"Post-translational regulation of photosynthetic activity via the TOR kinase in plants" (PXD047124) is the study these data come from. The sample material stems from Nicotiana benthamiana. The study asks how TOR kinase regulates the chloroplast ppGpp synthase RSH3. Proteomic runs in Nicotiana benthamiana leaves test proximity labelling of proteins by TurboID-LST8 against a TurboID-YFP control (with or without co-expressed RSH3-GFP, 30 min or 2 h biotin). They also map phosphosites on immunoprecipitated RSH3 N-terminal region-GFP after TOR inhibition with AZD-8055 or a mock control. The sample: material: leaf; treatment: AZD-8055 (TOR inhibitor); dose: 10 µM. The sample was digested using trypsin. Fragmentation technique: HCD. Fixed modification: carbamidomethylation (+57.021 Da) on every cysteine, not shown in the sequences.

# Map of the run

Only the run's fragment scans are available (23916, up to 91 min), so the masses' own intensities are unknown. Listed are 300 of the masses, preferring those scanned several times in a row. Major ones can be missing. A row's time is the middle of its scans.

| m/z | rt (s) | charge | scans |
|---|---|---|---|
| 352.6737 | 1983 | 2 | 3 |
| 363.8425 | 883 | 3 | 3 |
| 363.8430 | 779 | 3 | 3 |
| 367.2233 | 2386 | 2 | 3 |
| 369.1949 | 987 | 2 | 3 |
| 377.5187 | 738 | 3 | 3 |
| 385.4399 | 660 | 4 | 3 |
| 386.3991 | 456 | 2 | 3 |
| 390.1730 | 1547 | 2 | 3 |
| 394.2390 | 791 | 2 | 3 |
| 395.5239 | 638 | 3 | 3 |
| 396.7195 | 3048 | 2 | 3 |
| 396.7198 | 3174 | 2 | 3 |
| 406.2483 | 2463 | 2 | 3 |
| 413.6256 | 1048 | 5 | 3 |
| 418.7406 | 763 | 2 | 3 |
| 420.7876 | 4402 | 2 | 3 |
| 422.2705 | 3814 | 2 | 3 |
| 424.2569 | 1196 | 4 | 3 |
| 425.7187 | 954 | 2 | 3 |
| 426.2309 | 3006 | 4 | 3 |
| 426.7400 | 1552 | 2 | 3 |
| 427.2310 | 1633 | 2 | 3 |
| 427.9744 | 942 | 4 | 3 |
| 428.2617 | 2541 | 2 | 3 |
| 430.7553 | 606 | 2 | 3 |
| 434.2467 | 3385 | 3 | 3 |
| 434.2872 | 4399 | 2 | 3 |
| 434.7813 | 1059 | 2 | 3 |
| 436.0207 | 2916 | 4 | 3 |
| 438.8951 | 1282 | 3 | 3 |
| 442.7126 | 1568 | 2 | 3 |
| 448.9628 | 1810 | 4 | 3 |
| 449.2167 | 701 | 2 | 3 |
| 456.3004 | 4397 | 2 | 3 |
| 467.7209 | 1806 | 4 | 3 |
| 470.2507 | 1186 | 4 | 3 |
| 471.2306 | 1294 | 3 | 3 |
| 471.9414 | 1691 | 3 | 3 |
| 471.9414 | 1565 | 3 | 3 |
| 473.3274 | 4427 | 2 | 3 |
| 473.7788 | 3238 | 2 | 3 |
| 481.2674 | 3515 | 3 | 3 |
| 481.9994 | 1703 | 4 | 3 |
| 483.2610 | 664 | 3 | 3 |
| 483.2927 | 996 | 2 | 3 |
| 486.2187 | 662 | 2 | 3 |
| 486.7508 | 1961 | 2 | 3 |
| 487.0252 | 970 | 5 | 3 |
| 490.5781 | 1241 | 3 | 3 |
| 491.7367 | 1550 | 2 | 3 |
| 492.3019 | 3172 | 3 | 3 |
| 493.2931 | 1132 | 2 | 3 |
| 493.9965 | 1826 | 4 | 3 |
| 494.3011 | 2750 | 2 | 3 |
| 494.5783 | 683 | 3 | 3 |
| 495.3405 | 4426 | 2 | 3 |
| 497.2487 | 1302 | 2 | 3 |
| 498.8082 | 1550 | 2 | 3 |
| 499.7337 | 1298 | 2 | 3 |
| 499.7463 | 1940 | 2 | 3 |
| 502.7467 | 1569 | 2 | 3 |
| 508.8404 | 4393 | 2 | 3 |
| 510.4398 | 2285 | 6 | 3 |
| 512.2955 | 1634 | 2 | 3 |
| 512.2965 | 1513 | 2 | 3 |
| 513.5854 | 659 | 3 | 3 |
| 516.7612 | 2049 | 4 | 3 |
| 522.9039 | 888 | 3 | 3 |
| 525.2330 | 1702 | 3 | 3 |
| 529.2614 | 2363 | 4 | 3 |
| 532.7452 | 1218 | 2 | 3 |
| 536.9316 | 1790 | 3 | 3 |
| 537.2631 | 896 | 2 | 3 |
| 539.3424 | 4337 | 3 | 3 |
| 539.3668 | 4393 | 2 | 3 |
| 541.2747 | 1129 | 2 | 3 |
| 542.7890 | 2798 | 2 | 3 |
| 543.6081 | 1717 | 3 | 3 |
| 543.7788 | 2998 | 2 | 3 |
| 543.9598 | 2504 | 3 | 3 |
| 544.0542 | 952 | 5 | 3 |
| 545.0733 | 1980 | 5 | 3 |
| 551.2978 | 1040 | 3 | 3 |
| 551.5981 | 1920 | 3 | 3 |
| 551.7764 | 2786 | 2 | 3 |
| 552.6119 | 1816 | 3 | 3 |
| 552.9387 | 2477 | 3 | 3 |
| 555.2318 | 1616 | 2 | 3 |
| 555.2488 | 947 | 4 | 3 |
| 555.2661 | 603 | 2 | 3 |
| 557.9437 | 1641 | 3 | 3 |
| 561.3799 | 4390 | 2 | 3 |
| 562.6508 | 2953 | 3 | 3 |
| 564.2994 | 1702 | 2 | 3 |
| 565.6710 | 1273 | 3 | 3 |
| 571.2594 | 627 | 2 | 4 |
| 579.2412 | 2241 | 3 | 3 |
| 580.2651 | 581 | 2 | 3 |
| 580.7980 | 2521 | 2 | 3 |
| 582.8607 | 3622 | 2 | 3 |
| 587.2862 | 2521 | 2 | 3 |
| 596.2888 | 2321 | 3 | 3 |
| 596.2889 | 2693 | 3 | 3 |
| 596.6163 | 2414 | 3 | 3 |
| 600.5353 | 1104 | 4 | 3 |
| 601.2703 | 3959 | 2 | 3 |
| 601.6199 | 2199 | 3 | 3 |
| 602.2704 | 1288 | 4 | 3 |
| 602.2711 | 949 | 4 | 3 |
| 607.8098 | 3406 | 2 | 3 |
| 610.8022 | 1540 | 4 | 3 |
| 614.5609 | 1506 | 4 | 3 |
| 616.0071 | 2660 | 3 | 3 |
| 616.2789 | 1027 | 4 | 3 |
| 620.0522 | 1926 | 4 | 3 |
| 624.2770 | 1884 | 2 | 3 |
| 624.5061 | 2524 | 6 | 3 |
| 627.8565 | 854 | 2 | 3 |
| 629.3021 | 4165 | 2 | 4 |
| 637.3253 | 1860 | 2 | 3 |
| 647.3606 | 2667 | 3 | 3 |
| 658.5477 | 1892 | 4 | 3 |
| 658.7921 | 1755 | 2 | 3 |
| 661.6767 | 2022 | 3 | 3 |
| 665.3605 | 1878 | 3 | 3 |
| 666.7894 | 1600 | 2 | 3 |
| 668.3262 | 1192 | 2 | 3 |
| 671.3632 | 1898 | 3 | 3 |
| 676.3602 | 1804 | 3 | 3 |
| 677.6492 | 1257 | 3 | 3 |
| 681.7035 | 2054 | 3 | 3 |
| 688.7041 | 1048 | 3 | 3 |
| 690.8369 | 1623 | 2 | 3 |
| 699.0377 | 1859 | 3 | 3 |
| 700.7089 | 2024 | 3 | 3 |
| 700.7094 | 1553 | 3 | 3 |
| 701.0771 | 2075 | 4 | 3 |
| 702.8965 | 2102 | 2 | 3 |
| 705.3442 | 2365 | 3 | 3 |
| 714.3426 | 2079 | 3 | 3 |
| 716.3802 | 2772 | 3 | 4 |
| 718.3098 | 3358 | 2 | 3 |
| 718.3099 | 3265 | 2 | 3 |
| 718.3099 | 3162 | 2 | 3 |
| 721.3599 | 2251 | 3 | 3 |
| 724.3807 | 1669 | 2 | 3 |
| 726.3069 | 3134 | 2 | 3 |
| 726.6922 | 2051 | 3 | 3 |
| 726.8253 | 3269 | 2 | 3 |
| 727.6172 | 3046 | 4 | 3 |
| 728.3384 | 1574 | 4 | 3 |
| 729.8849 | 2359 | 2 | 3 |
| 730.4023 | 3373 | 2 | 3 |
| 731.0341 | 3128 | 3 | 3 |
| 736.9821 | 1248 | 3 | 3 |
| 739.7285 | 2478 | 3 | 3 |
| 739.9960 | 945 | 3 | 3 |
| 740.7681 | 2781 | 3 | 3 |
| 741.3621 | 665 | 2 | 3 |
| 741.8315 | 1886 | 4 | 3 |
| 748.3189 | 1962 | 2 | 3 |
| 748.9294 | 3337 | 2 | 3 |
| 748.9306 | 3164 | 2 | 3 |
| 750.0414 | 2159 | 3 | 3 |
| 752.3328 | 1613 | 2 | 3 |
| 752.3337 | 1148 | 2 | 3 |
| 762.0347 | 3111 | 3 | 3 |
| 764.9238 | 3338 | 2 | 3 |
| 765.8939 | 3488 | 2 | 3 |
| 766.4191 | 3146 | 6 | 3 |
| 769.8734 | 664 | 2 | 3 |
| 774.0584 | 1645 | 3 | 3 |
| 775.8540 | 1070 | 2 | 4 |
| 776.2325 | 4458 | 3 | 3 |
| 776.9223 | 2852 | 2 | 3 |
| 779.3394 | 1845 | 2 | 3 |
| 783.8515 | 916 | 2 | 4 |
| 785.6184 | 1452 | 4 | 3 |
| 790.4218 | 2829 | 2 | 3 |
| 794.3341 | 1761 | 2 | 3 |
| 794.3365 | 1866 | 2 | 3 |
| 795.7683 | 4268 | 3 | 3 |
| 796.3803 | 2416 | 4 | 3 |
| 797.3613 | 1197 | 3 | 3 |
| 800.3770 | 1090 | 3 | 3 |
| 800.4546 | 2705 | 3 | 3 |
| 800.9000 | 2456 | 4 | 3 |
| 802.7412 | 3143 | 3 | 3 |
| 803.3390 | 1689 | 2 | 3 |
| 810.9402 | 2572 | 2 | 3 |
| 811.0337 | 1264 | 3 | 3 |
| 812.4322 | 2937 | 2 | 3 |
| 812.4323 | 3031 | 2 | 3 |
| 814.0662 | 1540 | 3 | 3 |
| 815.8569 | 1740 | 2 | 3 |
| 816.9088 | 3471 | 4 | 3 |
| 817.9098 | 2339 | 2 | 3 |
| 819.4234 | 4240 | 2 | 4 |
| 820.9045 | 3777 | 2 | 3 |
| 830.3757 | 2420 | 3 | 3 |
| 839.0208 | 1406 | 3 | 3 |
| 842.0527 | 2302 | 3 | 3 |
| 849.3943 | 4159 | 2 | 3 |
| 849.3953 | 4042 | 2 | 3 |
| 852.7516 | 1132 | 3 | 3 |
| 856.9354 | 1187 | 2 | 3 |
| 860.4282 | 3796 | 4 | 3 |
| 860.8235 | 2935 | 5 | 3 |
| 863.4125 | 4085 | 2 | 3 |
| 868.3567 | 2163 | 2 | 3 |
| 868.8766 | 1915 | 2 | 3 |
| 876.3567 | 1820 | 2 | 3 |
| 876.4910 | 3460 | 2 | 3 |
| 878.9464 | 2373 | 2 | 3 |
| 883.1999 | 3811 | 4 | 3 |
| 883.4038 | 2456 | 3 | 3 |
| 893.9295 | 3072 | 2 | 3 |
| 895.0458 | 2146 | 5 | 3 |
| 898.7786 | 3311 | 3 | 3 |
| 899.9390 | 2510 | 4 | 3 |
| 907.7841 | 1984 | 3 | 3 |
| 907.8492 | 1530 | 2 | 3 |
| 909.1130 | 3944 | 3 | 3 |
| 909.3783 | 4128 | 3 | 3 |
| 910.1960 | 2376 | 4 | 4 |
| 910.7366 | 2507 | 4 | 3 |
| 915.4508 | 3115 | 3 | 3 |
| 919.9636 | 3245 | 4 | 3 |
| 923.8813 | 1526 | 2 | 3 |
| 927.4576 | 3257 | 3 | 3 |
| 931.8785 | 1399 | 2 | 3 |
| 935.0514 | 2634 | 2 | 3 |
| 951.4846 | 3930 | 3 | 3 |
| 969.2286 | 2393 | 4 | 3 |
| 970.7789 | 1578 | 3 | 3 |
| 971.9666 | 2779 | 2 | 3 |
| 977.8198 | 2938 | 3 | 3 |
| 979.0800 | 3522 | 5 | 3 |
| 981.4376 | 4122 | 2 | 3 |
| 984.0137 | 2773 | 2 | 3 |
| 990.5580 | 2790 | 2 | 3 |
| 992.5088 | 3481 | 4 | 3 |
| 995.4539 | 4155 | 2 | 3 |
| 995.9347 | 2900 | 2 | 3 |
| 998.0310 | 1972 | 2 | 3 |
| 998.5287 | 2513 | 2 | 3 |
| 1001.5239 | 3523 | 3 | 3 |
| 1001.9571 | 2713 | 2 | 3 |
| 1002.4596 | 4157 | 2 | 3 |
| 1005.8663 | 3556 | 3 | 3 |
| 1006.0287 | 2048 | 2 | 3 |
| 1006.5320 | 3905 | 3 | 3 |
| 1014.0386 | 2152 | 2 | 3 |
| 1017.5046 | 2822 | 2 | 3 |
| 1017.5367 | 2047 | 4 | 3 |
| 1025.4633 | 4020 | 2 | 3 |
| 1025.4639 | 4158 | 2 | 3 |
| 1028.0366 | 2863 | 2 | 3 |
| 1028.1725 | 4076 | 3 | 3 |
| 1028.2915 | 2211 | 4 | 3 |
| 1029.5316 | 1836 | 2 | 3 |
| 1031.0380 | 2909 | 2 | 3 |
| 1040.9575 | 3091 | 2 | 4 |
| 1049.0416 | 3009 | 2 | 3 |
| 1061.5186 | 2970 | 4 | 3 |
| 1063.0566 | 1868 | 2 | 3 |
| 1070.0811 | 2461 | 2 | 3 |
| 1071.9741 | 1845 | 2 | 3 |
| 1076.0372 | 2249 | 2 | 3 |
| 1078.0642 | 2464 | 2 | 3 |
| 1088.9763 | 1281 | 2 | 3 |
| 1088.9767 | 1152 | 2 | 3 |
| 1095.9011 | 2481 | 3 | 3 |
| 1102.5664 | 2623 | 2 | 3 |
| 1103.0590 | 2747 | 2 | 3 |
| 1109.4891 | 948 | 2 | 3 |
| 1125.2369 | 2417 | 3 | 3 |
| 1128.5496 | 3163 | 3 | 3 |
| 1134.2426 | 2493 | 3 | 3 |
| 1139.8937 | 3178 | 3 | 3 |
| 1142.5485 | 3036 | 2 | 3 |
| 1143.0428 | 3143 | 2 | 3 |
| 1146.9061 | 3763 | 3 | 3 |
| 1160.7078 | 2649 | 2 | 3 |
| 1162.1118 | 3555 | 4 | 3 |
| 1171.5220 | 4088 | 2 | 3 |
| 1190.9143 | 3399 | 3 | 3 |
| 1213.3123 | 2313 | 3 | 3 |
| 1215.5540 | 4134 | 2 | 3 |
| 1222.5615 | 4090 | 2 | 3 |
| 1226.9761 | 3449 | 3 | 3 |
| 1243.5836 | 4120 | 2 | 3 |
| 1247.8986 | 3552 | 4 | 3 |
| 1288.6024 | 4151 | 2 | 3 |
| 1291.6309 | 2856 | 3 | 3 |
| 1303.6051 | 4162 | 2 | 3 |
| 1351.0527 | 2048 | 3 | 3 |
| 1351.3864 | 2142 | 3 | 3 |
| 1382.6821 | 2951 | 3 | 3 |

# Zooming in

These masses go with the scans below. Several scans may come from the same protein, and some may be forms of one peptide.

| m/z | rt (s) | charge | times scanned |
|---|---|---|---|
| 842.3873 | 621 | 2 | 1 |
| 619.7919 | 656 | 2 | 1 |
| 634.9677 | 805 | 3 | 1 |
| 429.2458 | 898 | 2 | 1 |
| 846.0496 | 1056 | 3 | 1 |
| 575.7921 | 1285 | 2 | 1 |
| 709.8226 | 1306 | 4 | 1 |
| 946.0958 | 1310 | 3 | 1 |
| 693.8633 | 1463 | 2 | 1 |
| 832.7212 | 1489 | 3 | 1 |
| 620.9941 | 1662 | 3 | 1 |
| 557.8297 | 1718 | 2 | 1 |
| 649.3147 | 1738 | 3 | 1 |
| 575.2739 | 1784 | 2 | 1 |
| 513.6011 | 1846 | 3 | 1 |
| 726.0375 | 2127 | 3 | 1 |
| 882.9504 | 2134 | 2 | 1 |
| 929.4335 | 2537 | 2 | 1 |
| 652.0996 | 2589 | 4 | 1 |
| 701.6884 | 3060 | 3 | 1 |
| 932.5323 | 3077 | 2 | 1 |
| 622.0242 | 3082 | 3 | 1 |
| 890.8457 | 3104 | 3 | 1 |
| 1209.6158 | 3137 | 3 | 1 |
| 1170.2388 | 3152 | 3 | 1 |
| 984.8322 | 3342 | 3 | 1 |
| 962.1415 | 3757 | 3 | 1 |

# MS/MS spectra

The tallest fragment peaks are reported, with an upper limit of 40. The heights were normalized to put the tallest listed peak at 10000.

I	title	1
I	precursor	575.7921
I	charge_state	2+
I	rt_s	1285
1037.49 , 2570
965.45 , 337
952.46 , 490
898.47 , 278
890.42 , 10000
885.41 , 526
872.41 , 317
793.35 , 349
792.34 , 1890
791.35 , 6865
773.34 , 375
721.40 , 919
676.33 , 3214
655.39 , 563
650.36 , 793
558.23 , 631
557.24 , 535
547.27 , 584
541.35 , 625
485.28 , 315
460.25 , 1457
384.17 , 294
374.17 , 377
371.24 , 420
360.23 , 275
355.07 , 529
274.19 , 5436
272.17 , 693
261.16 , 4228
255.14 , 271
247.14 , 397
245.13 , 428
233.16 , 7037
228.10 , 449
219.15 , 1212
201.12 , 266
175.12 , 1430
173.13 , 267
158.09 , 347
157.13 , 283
Peaks accounted for:
175.12: y1
274.19: y2
460.25: y4
676.33: y6
791.35: y7
890.42: y8
1037.49: y9
261.16: b2
360.23: b3
158.09: y1-17
773.34: y7-18
872.41: y8-18
233.16: a2
219.15: FV-28 internal
247.14: FV internal
Top hit: IFVDTDADVR, 99%

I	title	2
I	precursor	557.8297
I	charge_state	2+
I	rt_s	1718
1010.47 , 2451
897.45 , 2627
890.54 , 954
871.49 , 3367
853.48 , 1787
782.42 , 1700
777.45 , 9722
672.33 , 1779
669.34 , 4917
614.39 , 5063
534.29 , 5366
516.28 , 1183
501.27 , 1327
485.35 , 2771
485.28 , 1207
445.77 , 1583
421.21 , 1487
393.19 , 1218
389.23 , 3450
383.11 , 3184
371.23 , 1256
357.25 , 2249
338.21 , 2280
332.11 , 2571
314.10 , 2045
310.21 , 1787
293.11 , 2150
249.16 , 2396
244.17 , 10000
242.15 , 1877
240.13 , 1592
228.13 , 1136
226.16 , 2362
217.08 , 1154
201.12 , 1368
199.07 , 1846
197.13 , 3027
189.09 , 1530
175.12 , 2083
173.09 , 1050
Peaks accounted for:
244.17: y2
357.25: y3
485.35: y4
614.39: y5
777.45: y6
389.23: y6^2
890.54: y7
445.77: y7^2
338.21: b3
501.27: b4
871.49: b7
226.16: y2-18
853.48: b7-18
197.13: a2
310.21: a3
293.11: YE internal
371.23: EKL internal
421.21: YEK internal
534.29: IYEK internal
Top hit: [-17.0265]-QLIYEKLPK, 99%

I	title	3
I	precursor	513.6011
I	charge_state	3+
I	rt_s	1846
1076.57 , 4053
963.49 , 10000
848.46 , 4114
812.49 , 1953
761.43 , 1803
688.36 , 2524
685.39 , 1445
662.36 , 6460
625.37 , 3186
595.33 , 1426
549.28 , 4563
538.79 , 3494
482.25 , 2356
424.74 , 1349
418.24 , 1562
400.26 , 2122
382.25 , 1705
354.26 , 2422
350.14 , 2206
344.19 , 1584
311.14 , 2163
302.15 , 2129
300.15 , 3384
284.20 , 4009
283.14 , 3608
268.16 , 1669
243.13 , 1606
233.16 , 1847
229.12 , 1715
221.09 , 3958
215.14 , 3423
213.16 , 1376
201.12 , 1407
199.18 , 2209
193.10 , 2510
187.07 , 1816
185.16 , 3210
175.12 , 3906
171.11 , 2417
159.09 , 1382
Peaks accounted for:
175.12: y1
418.24: y3
549.28: y4
662.36: y5
761.43: y6
848.46: y7
424.74: y7^2
963.49: y8
482.25: y8^2
1076.57: y9
538.79: y9^2
595.33: y10^2
688.36: y12^2
221.09: b2
350.14: b3
193.10: a2
185.16: VI-28 internal
187.07: GE internal
201.12: ID-28 internal
213.16: VI internal
215.14: EI-28 internal
229.12: ID internal
243.13: EI internal
300.15: GEI internal
Top hit: YGEIIDSVIMKDR, 99%

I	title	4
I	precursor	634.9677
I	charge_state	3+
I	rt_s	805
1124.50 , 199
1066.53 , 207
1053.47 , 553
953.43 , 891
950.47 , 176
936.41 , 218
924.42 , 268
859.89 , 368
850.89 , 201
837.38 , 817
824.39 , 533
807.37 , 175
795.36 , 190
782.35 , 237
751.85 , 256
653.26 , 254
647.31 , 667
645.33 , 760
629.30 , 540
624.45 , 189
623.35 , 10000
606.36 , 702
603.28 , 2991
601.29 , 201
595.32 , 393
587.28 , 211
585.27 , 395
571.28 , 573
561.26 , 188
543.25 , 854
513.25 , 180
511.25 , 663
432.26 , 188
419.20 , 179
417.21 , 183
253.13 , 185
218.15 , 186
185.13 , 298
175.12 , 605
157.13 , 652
Peaks accounted for:
175.12: y1
432.26: y3
595.32: y4
824.39: y6
953.43: y7
1066.53: y8
751.85: y12^2
795.36: y13^2
859.89: y14^2
185.13: b2
837.38: b8
419.20: b8^2
950.47: b9
807.37: y6-17
936.41: y7-17
850.89: y14-18^2
157.13: a2
629.30: parent-17^3
Top hit: ALESHGNQIENDYKER, 99%

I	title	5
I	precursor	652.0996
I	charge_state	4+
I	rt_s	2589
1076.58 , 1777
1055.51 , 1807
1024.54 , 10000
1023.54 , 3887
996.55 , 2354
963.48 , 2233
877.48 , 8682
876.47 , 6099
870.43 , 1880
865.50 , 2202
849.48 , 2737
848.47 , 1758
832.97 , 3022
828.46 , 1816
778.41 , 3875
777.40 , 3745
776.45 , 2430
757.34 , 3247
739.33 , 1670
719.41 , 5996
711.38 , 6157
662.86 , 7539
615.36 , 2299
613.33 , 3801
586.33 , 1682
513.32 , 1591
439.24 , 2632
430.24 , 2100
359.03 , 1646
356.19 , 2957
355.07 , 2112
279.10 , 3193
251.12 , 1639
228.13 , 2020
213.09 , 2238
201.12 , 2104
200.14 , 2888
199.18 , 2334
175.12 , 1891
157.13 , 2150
Peaks accounted for:
175.12: y1
430.24: y4
615.36: y6
865.50: y8
613.33: y11^2
662.86: y12^2
719.41: y13^2
832.97: y15^2
757.34: b7
870.43: b8
1055.51: b10
1024.54: b19^2
848.47: y8-17
739.33: b7-18
Top hit: DAKDPETLANLIVCSLHLGKPSAR, 99%

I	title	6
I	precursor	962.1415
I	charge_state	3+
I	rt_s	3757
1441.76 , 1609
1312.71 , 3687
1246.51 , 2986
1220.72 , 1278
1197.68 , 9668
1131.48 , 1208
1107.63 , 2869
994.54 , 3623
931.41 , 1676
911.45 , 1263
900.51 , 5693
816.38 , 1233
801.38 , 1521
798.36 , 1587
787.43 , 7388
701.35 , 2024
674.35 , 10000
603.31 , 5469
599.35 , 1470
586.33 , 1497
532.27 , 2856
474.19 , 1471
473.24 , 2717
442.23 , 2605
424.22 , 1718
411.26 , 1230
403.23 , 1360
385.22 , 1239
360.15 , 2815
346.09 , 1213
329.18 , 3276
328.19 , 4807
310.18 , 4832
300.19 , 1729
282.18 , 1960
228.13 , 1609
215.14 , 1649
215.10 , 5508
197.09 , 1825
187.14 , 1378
Peaks accounted for:
403.23: y3
532.27: y4
603.31: y5
674.35: y6
787.43: y7
900.51: y8
1197.68: y11
599.35: y11^2
1312.71: y12
1441.76: y13
215.10: b2
328.19: b3
442.23: b4
801.38: b7
385.22: y7-18^2
197.09: b2-18
310.18: b3-18
424.22: b4-18
300.19: a3
187.14: TL-28 internal
215.14: TL internal
228.13: LN internal
329.18: TLN internal
346.09: DDD internal
360.15: PFD internal
411.26: PSLL internal
473.24: PFDL internal
701.35: PFDLLD internal
Top hit: [+42.0106]-ATLNPFDLLDDDAEDPSLLIAAEQQK, 99%

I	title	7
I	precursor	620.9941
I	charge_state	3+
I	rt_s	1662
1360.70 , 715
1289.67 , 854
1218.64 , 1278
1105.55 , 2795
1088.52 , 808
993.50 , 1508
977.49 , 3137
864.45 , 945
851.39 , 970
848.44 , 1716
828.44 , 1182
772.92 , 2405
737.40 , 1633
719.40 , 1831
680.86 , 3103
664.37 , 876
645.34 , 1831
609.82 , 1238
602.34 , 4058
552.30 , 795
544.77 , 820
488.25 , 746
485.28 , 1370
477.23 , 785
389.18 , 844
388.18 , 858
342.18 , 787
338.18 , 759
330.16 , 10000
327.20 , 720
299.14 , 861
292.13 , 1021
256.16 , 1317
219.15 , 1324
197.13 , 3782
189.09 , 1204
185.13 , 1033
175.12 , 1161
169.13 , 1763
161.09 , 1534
Peaks accounted for:
719.40: y6
848.44: y7
977.49: y8
1105.55: y9
1218.64: y10
609.82: y10^2
1289.67: y11
645.34: y11^2
1360.70: y12
680.86: y12^2
737.40: y13^2
772.92: y14^2
189.09: b2
388.18: b4
1088.52: y9-17
544.77: y9-17^2
828.44: y15-17^2
299.14: b3-18
161.09: a2
185.13: AL internal
256.16: ALA internal
327.20: ALAA internal
330.16: SEL internal
Top hit: TSQALAALQEESSELRK, 99%

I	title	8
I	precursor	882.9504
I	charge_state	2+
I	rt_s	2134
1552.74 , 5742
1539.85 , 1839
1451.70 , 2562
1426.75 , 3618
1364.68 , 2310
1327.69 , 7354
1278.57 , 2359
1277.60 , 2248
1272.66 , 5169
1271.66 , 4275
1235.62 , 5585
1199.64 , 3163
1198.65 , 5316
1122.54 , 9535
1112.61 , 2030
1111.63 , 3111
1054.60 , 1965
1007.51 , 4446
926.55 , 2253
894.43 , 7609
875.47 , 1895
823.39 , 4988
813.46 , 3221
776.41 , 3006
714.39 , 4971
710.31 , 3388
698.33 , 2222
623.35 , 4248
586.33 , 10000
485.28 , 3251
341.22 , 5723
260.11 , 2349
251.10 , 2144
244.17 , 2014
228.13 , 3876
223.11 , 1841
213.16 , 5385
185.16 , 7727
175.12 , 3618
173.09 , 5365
Peaks accounted for:
175.12: y1
710.31: y5
823.39: y6
894.43: y7
1007.51: y8
1122.54: y9
1235.62: y10
1364.68: y11
1451.70: y12
1552.74: y13
213.16: b2
185.16: a2
Top hit: IVTSEIDLALNEEYR, 99%

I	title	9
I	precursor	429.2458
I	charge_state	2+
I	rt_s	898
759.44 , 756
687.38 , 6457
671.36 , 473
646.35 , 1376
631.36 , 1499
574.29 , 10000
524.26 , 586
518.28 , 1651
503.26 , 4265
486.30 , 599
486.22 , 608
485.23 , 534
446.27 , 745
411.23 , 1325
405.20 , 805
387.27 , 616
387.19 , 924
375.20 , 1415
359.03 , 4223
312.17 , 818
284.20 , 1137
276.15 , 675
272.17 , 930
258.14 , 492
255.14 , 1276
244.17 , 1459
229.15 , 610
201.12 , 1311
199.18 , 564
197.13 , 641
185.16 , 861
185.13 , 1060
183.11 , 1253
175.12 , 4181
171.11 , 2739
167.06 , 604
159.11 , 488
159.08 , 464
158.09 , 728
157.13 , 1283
Peaks accounted for:
175.12: y1
375.20: y3
503.26: y4
574.29: y5
687.38: y6
171.11: b2
284.20: b3
158.09: y1-17
157.13: LA-28 internal
185.13: LA internal
Top hit: GLLAQAER, 98%

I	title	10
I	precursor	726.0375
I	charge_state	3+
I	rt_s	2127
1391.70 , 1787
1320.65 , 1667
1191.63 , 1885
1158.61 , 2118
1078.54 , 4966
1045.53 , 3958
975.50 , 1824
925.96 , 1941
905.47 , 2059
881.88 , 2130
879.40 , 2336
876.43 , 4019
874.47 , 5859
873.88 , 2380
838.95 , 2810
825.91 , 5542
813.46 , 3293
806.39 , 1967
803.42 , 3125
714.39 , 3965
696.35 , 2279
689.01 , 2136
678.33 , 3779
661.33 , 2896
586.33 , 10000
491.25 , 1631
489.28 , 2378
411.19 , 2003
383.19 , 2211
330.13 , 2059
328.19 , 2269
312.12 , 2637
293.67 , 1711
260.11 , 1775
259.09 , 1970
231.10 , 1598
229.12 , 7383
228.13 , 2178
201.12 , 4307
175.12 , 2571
Peaks accounted for:
1078.54: y10
1191.63: y11
1320.65: y12
1391.70: y13
696.35: y13^2
803.42: y15^2
838.95: y16^2
874.47: y17^2
259.09: b2
330.13: b3
201.12: y2-17
312.12: b3-18
411.19: b4-18
231.10: a2
Top hit: EEAVAATLAEISSLKEDNSAK, 90%

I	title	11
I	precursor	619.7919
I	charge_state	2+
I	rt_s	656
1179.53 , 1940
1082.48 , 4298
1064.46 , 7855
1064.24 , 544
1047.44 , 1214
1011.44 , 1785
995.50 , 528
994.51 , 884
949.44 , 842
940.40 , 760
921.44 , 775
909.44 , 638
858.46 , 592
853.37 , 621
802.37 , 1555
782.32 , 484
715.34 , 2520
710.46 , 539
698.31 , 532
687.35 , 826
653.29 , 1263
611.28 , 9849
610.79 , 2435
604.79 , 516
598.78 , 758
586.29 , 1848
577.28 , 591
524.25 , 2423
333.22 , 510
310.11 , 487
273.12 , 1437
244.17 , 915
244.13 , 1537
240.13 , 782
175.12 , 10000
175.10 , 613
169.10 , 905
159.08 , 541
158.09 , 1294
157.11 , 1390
Peaks accounted for:
175.12: y1
524.25: y4
653.29: y5
782.32: y6
853.37: y7
940.40: y8
1011.44: y9
1082.48: y10
586.29: b6
715.34: b7
802.37: b8
949.44: b9
1064.46: b10
157.11: y1-18
158.09: y1-17
273.12: y2-17
698.31: b7-17
1047.44: b10-17
687.35: a7
921.44: a9
610.79: parent-18^2
611.28: parent-17^2
159.08: AS internal
Top hit: RAASAEESFDR, 99%

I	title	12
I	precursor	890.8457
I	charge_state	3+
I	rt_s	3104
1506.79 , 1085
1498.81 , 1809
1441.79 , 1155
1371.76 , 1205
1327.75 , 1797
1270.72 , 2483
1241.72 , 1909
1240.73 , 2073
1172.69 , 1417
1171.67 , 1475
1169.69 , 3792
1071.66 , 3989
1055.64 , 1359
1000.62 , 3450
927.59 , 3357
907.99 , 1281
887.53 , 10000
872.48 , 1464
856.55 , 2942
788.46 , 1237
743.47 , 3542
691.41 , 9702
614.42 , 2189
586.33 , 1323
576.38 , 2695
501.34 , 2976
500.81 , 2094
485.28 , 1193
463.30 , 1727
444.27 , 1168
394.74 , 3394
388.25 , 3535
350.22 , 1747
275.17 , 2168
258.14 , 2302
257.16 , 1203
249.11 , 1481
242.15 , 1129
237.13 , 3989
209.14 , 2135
Peaks accounted for:
275.17: y2
388.25: y3
501.34: y4
614.42: y5
743.47: y6
856.55: y7
927.59: y8
1055.64: y9
1169.69: y10
1240.73: y11
1327.75: y12
1441.79: y13
1498.81: y14
237.13: b2
350.22: b3
463.30: b4
576.38: b5
691.41: b6
788.46: b7
394.74: b7^2
887.53: b8
444.27: b8^2
1000.62: b9
500.81: b9^2
1071.66: b10
1172.69: b11
872.48: b17^2
907.99: b18^2
257.16: y2-18
258.14: y2-17
209.14: a2
242.15: IQ internal
Top hit: HVLLLDPVLATGNSANQAIELLIQK, 99%

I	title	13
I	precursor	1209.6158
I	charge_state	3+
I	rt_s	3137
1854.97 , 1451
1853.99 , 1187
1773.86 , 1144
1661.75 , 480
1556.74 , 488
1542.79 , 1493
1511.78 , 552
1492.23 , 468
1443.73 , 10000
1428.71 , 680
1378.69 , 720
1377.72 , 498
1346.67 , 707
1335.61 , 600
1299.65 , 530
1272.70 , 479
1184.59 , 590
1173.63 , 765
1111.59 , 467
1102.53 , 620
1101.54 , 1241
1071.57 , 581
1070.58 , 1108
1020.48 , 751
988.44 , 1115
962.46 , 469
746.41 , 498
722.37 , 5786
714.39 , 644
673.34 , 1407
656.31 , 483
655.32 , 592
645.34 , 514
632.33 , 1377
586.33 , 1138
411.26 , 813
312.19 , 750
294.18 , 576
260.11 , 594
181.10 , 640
Peaks accounted for:
746.41: y6
962.46: y8
1346.67: y12
1443.73: y13
722.37: y13^2
1542.79: y14
1853.99: y17
260.11: b2
673.34: b7
1020.48: b10
1335.61: b13
1773.86: b17
655.32: b7-18
656.31: b7-17
645.34: a7
294.18: VPP internal
312.19: IPT internal
411.26: PTIV internal
Top hit: MQIGSGVPYSPMSPLDIPTIVPPSTVSESEILER, 90%

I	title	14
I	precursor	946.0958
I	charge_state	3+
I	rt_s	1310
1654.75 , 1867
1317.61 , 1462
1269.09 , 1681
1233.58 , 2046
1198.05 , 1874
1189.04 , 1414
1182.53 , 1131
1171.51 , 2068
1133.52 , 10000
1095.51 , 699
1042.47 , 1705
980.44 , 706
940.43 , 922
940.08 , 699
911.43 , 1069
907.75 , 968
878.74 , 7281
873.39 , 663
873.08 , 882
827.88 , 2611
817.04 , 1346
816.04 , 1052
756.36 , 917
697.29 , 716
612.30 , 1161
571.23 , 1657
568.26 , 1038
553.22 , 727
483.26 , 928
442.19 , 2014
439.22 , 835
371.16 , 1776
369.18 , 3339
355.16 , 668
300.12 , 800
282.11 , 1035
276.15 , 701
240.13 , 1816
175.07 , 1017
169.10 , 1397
Peaks accounted for:
276.15: y2
439.22: y3
568.26: y4
697.29: y5
911.43: y7
1042.47: y8
1171.51: y9
1654.75: y13
827.88: y13^2
1133.52: y18^2
1198.05: y19^2
1233.58: y20^2
1269.09: y21^2
1317.61: y22^2
878.74: y22^3
907.75: y23^3
300.12: b3
371.16: b4
442.19: b5
571.23: b6
1182.53: b11
1189.04: y19-18^2
282.11: b3-18
553.22: b6-18
175.07: a2
940.08: parent-18^3
940.43: parent-17^3
169.10: PA internal
240.13: PAA internal
369.18: PAAE internal
483.26: PQEK internal
612.30: PQEKE internal
Top hit: DSPAAEPQEKEPEEKEMTLEEYEK, 99%

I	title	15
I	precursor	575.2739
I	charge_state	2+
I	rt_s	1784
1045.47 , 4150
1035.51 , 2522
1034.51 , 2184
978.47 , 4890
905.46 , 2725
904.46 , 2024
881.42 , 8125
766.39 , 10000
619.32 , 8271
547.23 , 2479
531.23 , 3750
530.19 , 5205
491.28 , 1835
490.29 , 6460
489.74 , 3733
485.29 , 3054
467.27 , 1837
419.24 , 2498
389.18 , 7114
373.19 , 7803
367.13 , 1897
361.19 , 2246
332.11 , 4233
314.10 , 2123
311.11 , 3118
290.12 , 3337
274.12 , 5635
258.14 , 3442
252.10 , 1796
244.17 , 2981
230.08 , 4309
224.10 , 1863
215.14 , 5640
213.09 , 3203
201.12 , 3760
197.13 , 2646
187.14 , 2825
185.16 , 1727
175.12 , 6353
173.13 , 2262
Peaks accounted for:
175.12: y1
419.24: y3
490.29: y4
619.32: y5
766.39: y6
881.42: y7
978.47: y8
489.74: y8^2
1035.51: y9
531.23: b5
252.10: b3-17
367.13: b4-17
Top hit: NGPDFEAMIR, 99%

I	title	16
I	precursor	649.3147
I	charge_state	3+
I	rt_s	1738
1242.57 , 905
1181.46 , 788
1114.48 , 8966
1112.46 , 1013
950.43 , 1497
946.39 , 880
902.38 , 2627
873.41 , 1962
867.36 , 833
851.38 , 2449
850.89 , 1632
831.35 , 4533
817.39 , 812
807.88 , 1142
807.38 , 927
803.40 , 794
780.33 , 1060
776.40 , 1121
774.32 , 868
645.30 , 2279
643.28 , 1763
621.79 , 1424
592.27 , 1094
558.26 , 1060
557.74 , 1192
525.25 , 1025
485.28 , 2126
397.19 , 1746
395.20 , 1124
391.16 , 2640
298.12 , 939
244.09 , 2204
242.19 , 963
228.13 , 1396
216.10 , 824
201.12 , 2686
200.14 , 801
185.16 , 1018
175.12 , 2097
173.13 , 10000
Peaks accounted for:
175.12: y1
395.20: y3
645.30: y5
831.35: y7
946.39: y8
1114.48: y10
557.74: y10^2
1242.57: y11
621.79: y11^2
873.41: y15^2
201.12: b2
807.38: y14-18^2
807.88: y14-17^2
173.13: a2
200.14: IN-28 internal
216.10: NE-28 internal
228.13: IN internal
242.19: LK internal
244.09: NE internal
391.16: NEF internal
Top hit: SINEFLKPADGESYYGR, 99%

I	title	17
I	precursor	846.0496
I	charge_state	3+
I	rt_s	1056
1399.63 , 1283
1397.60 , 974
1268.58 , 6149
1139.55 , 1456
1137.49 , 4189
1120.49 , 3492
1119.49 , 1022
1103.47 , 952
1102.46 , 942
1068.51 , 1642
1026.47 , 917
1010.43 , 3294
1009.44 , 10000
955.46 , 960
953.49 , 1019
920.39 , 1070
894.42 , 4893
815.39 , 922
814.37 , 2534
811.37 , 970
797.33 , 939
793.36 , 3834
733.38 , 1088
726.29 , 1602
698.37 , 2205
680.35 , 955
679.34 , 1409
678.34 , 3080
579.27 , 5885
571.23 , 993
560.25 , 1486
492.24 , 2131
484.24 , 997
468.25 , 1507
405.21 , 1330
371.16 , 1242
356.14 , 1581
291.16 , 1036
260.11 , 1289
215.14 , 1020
Peaks accounted for:
291.16: y3
405.21: y4
492.24: y5
579.27: y6
678.34: y7
793.36: y8
894.42: y9
1009.44: y10
1137.49: y11
1397.60: y13
215.14: b2
698.37: b6
953.49: b9
1068.51: b10
1139.55: b11
1268.58: b12
1399.63: b13
1119.49: y11-18
1120.49: y11-17
560.25: y11-18^2
726.29: y14-17^2
680.35: b6-18
468.25: b9-18^2
260.11: MQ internal
356.14: PEE internal
371.16: PSAD internal
484.24: KPEE internal
Top hit: ITKPEEPSADAEMQDTDVSSNSGK, 99%

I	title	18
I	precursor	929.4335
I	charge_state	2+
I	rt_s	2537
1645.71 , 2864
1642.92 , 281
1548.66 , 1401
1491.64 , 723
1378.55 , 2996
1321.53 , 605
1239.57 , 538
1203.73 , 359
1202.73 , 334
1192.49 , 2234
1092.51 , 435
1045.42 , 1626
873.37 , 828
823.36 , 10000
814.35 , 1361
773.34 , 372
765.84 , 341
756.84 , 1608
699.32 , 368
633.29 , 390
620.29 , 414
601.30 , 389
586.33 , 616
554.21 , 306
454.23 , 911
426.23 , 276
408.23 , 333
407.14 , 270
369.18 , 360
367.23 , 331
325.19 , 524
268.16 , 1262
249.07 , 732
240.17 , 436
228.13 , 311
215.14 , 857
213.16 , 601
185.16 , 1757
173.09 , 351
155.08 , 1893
Peaks accounted for:
249.07: y2
407.14: y4
554.21: y5
873.37: y7
1045.42: y9
1192.49: y10
1321.53: y11
1378.55: y12
1491.64: y13
1548.66: y14
1645.71: y15
823.36: y15^2
213.16: b2
367.23: b4
814.35: y15-18^2
185.16: a2
155.08: PG internal
228.13: GLG internal
268.16: IPG internal
325.19: PGLG internal
454.23: PGLGE internal
601.30: PGLGEF internal
Top hit: VIPGLGEFGDRYFGTDD, 99%

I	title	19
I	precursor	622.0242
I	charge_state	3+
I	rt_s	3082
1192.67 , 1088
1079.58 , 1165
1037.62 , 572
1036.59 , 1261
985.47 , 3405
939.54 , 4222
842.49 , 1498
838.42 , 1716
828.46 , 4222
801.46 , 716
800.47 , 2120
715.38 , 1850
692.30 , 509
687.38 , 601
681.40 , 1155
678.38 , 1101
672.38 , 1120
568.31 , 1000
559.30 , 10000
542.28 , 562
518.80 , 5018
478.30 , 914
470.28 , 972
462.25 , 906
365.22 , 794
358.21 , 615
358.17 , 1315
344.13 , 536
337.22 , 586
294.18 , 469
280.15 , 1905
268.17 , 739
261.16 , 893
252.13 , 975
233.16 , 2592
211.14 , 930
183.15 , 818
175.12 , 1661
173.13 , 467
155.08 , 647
Peaks accounted for:
175.12: y1
462.25: y4
559.30: y5
280.15: y5^2
672.38: y6
842.49: y8
939.54: y9
470.28: y9^2
1036.59: y10
518.80: y10^2
211.14: b2
568.31: b5
681.40: b6
828.46: b7
1079.58: b10
1192.67: b11
542.28: y5-17
183.15: a2
800.47: a7
155.08: PG internal
233.16: LF-28 internal
252.13: PPG internal
261.16: LF internal
268.17: PGL internal
358.17: PPY internal
358.21: PLF internal
365.22: PPGL internal
478.30: PPGLI internal
715.38: PPYPLF internal
Top hit: LPPYPLFPPGLIPGMVR, 99%

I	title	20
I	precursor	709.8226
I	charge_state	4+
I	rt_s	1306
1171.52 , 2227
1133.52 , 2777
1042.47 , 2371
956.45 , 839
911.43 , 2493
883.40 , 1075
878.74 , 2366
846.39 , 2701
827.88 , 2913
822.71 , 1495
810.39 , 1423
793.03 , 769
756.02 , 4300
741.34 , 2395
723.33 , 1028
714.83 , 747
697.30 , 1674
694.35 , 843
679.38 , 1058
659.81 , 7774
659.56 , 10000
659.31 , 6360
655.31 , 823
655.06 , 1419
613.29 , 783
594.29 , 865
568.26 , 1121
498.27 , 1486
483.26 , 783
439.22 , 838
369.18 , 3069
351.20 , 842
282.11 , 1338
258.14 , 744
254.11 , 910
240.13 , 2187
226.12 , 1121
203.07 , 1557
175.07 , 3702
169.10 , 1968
The same neutral mass as scan 14, at another charge and at about the same time. The peaks in common include that scan's y4, y5, y7, y8, y9, y13^2, y18^2 and y22^3.
Peaks accounted for:
439.22: y3
568.26: y4
697.30: y5
810.39: y6
911.43: y7
1042.47: y8
1171.52: y9
714.83: y11^2
827.88: y13^2
956.45: y15^2
1133.52: y18^2
756.02: y18^3
822.71: y20^3
846.39: y21^3
878.74: y22^3
659.31: y22^4
203.07: b2
258.14: y2-18
883.40: y14-18^2
282.11: b3-18
175.07: a2
169.10: PA internal
226.12: PQ internal
240.13: PAA internal
369.18: PAAE internal
483.26: PQEK internal
594.29: PAAEPQ internal
659.56: y22^4 M+1
659.81: y22^4 M+2
Top hit: DSPAAEPQEKEPEEKEMTLEEYEK, 99%

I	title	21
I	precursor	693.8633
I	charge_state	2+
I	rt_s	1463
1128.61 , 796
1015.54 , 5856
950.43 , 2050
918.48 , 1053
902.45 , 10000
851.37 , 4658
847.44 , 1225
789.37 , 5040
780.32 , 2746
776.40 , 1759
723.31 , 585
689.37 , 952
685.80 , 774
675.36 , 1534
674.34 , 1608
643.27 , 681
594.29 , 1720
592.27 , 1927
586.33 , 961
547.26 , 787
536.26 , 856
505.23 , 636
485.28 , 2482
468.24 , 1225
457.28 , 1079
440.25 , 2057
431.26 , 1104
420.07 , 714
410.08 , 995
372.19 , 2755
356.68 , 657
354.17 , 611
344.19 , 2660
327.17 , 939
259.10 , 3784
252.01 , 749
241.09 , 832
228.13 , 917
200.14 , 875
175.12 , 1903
Peaks accounted for:
431.26: y4
674.34: y6
789.37: y7
902.45: y8
1015.54: y9
259.10: b3
372.19: b4
241.09: b3-18
354.17: b4-18
468.24: b5-17
344.19: a4
200.14: NL-28 internal
228.13: NL internal
Top hit: GSNLLIDNEGNLK, 99%

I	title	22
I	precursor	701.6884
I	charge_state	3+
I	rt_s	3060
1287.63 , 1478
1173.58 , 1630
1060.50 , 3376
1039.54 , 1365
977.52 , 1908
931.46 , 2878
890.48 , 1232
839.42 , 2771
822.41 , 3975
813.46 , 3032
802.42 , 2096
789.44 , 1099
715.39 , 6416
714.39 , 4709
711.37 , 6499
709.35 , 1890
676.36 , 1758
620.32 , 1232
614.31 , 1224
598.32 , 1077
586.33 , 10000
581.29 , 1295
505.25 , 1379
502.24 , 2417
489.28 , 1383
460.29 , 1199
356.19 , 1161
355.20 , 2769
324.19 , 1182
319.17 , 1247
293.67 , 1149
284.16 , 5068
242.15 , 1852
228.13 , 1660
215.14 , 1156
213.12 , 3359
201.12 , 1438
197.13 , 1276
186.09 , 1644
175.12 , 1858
Peaks accounted for:
175.12: y1
319.17: y3
505.25: y4
715.39: y6
802.42: y7
931.46: y8
1060.50: y9
1173.58: y10
1287.63: y11
213.12: b2
284.16: b3
355.20: b4
242.15: VAA internal
356.19: QLN internal
Top hit: [+42.0106]-AVAAYGQLNLEESPLWGSR, 99%

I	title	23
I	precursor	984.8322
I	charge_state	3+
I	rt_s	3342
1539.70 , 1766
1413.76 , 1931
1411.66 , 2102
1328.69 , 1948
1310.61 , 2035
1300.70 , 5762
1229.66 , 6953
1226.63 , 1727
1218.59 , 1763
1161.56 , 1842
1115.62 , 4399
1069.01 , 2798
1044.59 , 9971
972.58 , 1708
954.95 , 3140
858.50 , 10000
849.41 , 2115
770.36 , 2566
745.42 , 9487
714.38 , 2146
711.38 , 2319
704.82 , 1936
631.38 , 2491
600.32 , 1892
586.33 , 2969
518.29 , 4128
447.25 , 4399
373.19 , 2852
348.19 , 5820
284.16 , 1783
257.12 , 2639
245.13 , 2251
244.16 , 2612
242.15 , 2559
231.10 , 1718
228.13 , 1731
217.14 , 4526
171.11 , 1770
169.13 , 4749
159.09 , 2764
Peaks accounted for:
348.19: y4
447.25: y5
518.29: y6
631.38: y7
745.42: y8
858.50: y9
1044.59: y10
1115.62: y11
1229.66: y12
1300.70: y13
1226.63: y23^2
245.13: b2
373.19: b3
600.32: b5
1310.61: b11
1539.70: b13
770.36: b13^2
954.95: b17^2
1161.56: b20^2
217.14: a2
171.11: AV internal
228.13: QV internal
242.15: QL internal
257.12: QQ internal
159.09: W immonium
Top hit: IMQQVDEDHTLTQLANAWLNLAVGGSK, 99%

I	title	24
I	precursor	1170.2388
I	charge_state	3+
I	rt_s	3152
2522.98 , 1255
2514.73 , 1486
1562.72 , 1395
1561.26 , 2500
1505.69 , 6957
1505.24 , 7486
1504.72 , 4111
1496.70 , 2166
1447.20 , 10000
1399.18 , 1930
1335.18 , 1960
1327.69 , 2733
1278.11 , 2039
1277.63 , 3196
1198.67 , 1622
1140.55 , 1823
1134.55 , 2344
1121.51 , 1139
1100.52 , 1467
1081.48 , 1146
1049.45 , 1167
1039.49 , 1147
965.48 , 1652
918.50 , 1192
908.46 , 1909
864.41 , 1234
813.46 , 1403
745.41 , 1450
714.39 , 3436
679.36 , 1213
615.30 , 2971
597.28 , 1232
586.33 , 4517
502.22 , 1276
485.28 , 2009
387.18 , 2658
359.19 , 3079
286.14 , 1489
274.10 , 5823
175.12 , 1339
Peaks accounted for:
1134.55: y11
1277.63: y23^2
1447.20: y26^2
1561.26: y28^2
274.10: b3
387.18: b4
615.30: b6
1504.72: b13
597.28: b6-18
359.19: a4
286.14: DGL internal
Top hit: TDGLLDPELFQQFAIVDREADFENALQNGGGK via the M+1 peak, 60%

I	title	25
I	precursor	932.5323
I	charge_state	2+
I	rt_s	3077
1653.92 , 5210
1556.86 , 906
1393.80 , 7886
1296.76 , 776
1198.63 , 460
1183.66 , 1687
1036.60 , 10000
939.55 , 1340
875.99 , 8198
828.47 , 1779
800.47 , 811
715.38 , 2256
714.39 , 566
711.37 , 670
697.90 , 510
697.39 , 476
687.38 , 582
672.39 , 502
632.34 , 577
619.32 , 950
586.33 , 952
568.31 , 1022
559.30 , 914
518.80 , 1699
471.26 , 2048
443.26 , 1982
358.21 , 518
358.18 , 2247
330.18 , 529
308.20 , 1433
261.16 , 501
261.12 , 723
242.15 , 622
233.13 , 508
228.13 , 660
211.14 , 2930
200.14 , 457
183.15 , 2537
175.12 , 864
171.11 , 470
The same neutral mass as scan 19, at another charge and at about the same time. The peaks in common include scan 19's b5, b7, y1, y5, y6, y9, y10 and y10^2.
Peaks accounted for:
175.12: y1
559.30: y5
672.39: y6
939.55: y9
1036.60: y10
518.80: y10^2
1183.66: y11
1296.76: y12
1393.80: y13
1556.86: y14
1653.92: y15
875.99: y16^2
211.14: b2
308.20: b3
471.26: b4
568.31: b5
828.47: b7
183.15: a2
443.26: a4
800.47: a7
171.11: GL internal
233.13: PY-28 internal
261.12: PY internal
261.16: LF internal
358.18: PPY internal
358.21: PLF internal
715.38: PPYPLF internal
Top hit: LPPYPLFPPGLIPGMVR, 99%

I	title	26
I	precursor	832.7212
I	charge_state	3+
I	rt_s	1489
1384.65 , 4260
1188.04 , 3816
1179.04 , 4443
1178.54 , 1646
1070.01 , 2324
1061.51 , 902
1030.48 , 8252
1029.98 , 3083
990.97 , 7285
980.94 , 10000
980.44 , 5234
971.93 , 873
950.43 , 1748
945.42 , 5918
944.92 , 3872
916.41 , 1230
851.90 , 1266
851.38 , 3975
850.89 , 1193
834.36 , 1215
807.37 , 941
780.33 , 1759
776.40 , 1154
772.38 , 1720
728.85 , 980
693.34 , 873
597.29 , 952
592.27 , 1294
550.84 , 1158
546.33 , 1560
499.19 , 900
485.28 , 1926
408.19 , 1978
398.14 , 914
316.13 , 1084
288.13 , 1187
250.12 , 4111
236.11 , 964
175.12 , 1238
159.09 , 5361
Peaks accounted for:
772.38: y7
1030.48: y9
1384.65: y12
990.97: y18^2
1070.01: y20^2
398.14: b4-17
499.19: b5-17
597.29: PADELA internal
159.09: W immonium
Top hit: GNWGTPADELAPEKEEPVNEGEK, 60%

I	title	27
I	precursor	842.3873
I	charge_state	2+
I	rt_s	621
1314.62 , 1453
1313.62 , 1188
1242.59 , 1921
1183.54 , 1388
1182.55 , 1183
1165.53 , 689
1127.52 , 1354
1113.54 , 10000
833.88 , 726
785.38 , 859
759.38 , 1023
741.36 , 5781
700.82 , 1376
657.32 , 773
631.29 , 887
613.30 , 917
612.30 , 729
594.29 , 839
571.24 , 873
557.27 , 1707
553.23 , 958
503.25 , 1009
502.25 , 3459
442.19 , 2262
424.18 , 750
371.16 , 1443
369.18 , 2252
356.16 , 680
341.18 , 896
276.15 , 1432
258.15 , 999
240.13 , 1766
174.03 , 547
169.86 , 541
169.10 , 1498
Compared with scan 14, the neutral mass is about 1152.51 Da lighter. Shared peaks include scan 14's b4, b5, b6, b11 and y2. Moved by the same mass, divided by the ion's charge: scan 14's y13 to 502.25 (y4 here), y18^2 to 557.27 (y9^2 here), y20^2 to 657.32 (y11^2 here), y22^2 to 741.36 (y13^2 here).
Peaks accounted for:
276.15: y2
502.25: y4
631.29: y5
759.38: y6
1113.54: y9
557.27: y9^2
1242.59: y10
1313.62: y11
657.32: y11^2
741.36: y13^2
371.16: b4
442.19: b5
571.24: b6
1182.55: b11
258.15: y2-18
424.18: b5-18
553.23: b6-18
833.88: parent-17^2
169.10: PA internal
240.13: PAA internal
369.18: PAAE internal
594.29: PAAEPQ internal
612.30: PQEKE internal
1314.62: y11 M+1
Top hit: DSPAAEPQEKEPEEK, 99%

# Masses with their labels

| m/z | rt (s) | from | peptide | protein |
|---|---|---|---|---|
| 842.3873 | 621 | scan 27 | DSPAAEPQEKEPEEK | Plasminogen activator inhibitor 1 RNA-binding protein-like isoform X1 (A0A1U7W0P3) |
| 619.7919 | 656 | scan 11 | RAASAEESFDR | Coatomer subunit epsilon (A0A1U7YIA4) |
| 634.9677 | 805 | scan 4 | ALESHGNQIENDYKER | NbTPRa |
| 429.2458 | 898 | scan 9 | GLLAQAER | Pre-mRNA-processing factor 19 (A0A1U7WF77) |
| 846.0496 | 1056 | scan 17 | ITKPEEPSADAEMQDTDVSSNSGK | NbTPRa |
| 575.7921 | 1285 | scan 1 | IFVDTDADVR | Uridine kinase (A0A1U7UTE8) |
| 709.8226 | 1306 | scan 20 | DSPAAEPQEKEPEEKEMTLEEYEK | Plasminogen activator inhibitor 1 RNA-binding protein-like isoform X1 (A0A1U7W0P3) |
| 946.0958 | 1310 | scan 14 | DSPAAEPQEKEPEEKEMTLEEYEK | Plasminogen activator inhibitor 1 RNA-binding protein-like isoform X1 (A0A1U7W0P3) |
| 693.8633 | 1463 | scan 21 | GSNLLIDNEGNLK | Cyclin-dependent kinase C-1-like (A0A1U7Y1Y0) |
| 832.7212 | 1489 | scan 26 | GNWGTPADELAPEKEEPVNEGEK (uncertain) | Plasminogen activator inhibitor 1 RNA-binding protein-like isoform X1 (A0A1U7W0P3), if the peptide is right |
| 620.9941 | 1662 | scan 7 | TSQALAALQEESSELRK | NbTPRa |
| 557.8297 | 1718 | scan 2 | [-17.0265]-QLIYEKLPK | Uridine kinase (A0A1U7UTE8) |
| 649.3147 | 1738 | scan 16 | SINEFLKPADGESYYGR | Plasminogen activator inhibitor 1 RNA-binding protein-like isoform X1 (A0A1U7W0P3) |
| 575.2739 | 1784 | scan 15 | NGPDFEAMIR | Calcium homeostasis endoplasmic reticulum protein-like (A0A1U7YF76) |
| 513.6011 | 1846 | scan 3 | YGEIIDSVIMKDR | GTBP1 |
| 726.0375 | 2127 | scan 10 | EEAVAATLAEISSLKEDNSAK | NbTPRa |
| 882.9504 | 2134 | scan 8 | IVTSEIDLALNEEYR | Uridine kinase (A0A1U7UTE8) |
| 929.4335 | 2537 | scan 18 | VIPGLGEFGDRYFGTDD | Uridine kinase (A0A1U7UTE8) |
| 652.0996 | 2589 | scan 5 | DAKDPETLANLIVCSLHLGKPSAR | Coatomer subunit epsilon (A0A1U7YIA4) |
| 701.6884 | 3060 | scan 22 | [+42.0106]-AVAAYGQLNLEESPLWGSR | Cyclin-dependent kinase C-1-like (A0A1U7Y1Y0) |
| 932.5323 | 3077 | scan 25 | LPPYPLFPPGLIPGMVR | Calcium homeostasis endoplasmic reticulum protein-like (A0A1U7YF76) |
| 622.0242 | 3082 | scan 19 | LPPYPLFPPGLIPGMVR | Calcium homeostasis endoplasmic reticulum protein-like (A0A1U7YF76) |
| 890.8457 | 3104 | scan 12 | HVLLLDPVLATGNSANQAIELLIQK | Uridine kinase (A0A1U7UTE8) |
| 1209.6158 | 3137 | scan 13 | MQIGSGVPYSPMSPLDIPTIVPPSTVSESEILER | Calcium homeostasis endoplasmic reticulum protein-like (A0A1U7YF76) |
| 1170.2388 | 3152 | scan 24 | TDGLLDPELFQQFAIVDREADFENALQNGGGK via the M+1 peak (uncertain) | RNA cytidine acetyltransferase (A0A1U7YH55), if the peptide is right |
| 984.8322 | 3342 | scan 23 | IMQQVDEDHTLTQLANAWLNLAVGGSK | Coatomer subunit epsilon (A0A1U7YIA4) |
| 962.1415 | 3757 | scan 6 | [+42.0106]-ATLNPFDLLDDDAEDPSLLIAAEQQK | Plasminogen activator inhibitor 1 RNA-binding protein-like isoform X1 (A0A1U7W0P3) |

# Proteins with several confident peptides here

- Scans 1, 2, 8, 12 and 18: 5 peptides of Uridine kinase (LOC104210309, A0A1U7UTE8, Nicotiana sylvestris). These scans cover residues 189-198, 385-393, 399-423 and 454-485 of its 485 residues.
- Scans 4, 7, 10 and 17: 4 peptides of Nuclear pore complex protein TPRa (NbTPRa, W6JLY5, Nicotiana benthamiana). These scans cover residues 308-323, 1028-1048, 1097-1113 and 1661-1684 of its 2045 residues.
- Scans 5, 11 and 23: 3 peptides of Coatomer subunit epsilon (LOC104249163, A0A1U7YIA4, Nicotiana sylvestris). These scans cover residues 160-186, 235-258 and 275-285 of its 291 residues.
- Scans 6, 14, 16, 20 and 27: 4 peptides of Plasminogen activator inhibitor 1 RNA-binding protein-like isoform X1 (LOC104222626, A0A1U7W0P3, Nicotiana sylvestris). These scans cover residues 2-27, 216-239 and 302-318 of its 356 residues. Scan 26 may belong here too.
- Scans 13, 15, 19 and 25: 3 peptides of Calcium homeostasis endoplasmic reticulum protein-like (LOC104248234, A0A1U7YF76, Nicotiana sylvestris). These scans cover residues 137-146, 507-523 and 525-558 of its 673 residues.
- Scans 21 and 22: 2 peptides of Cyclin-dependent kinase C-1-like (LOC104239755, A0A1U7Y1Y0, Nicotiana sylvestris). These scans cover residues 2-20 and 166-178 of its 508 residues.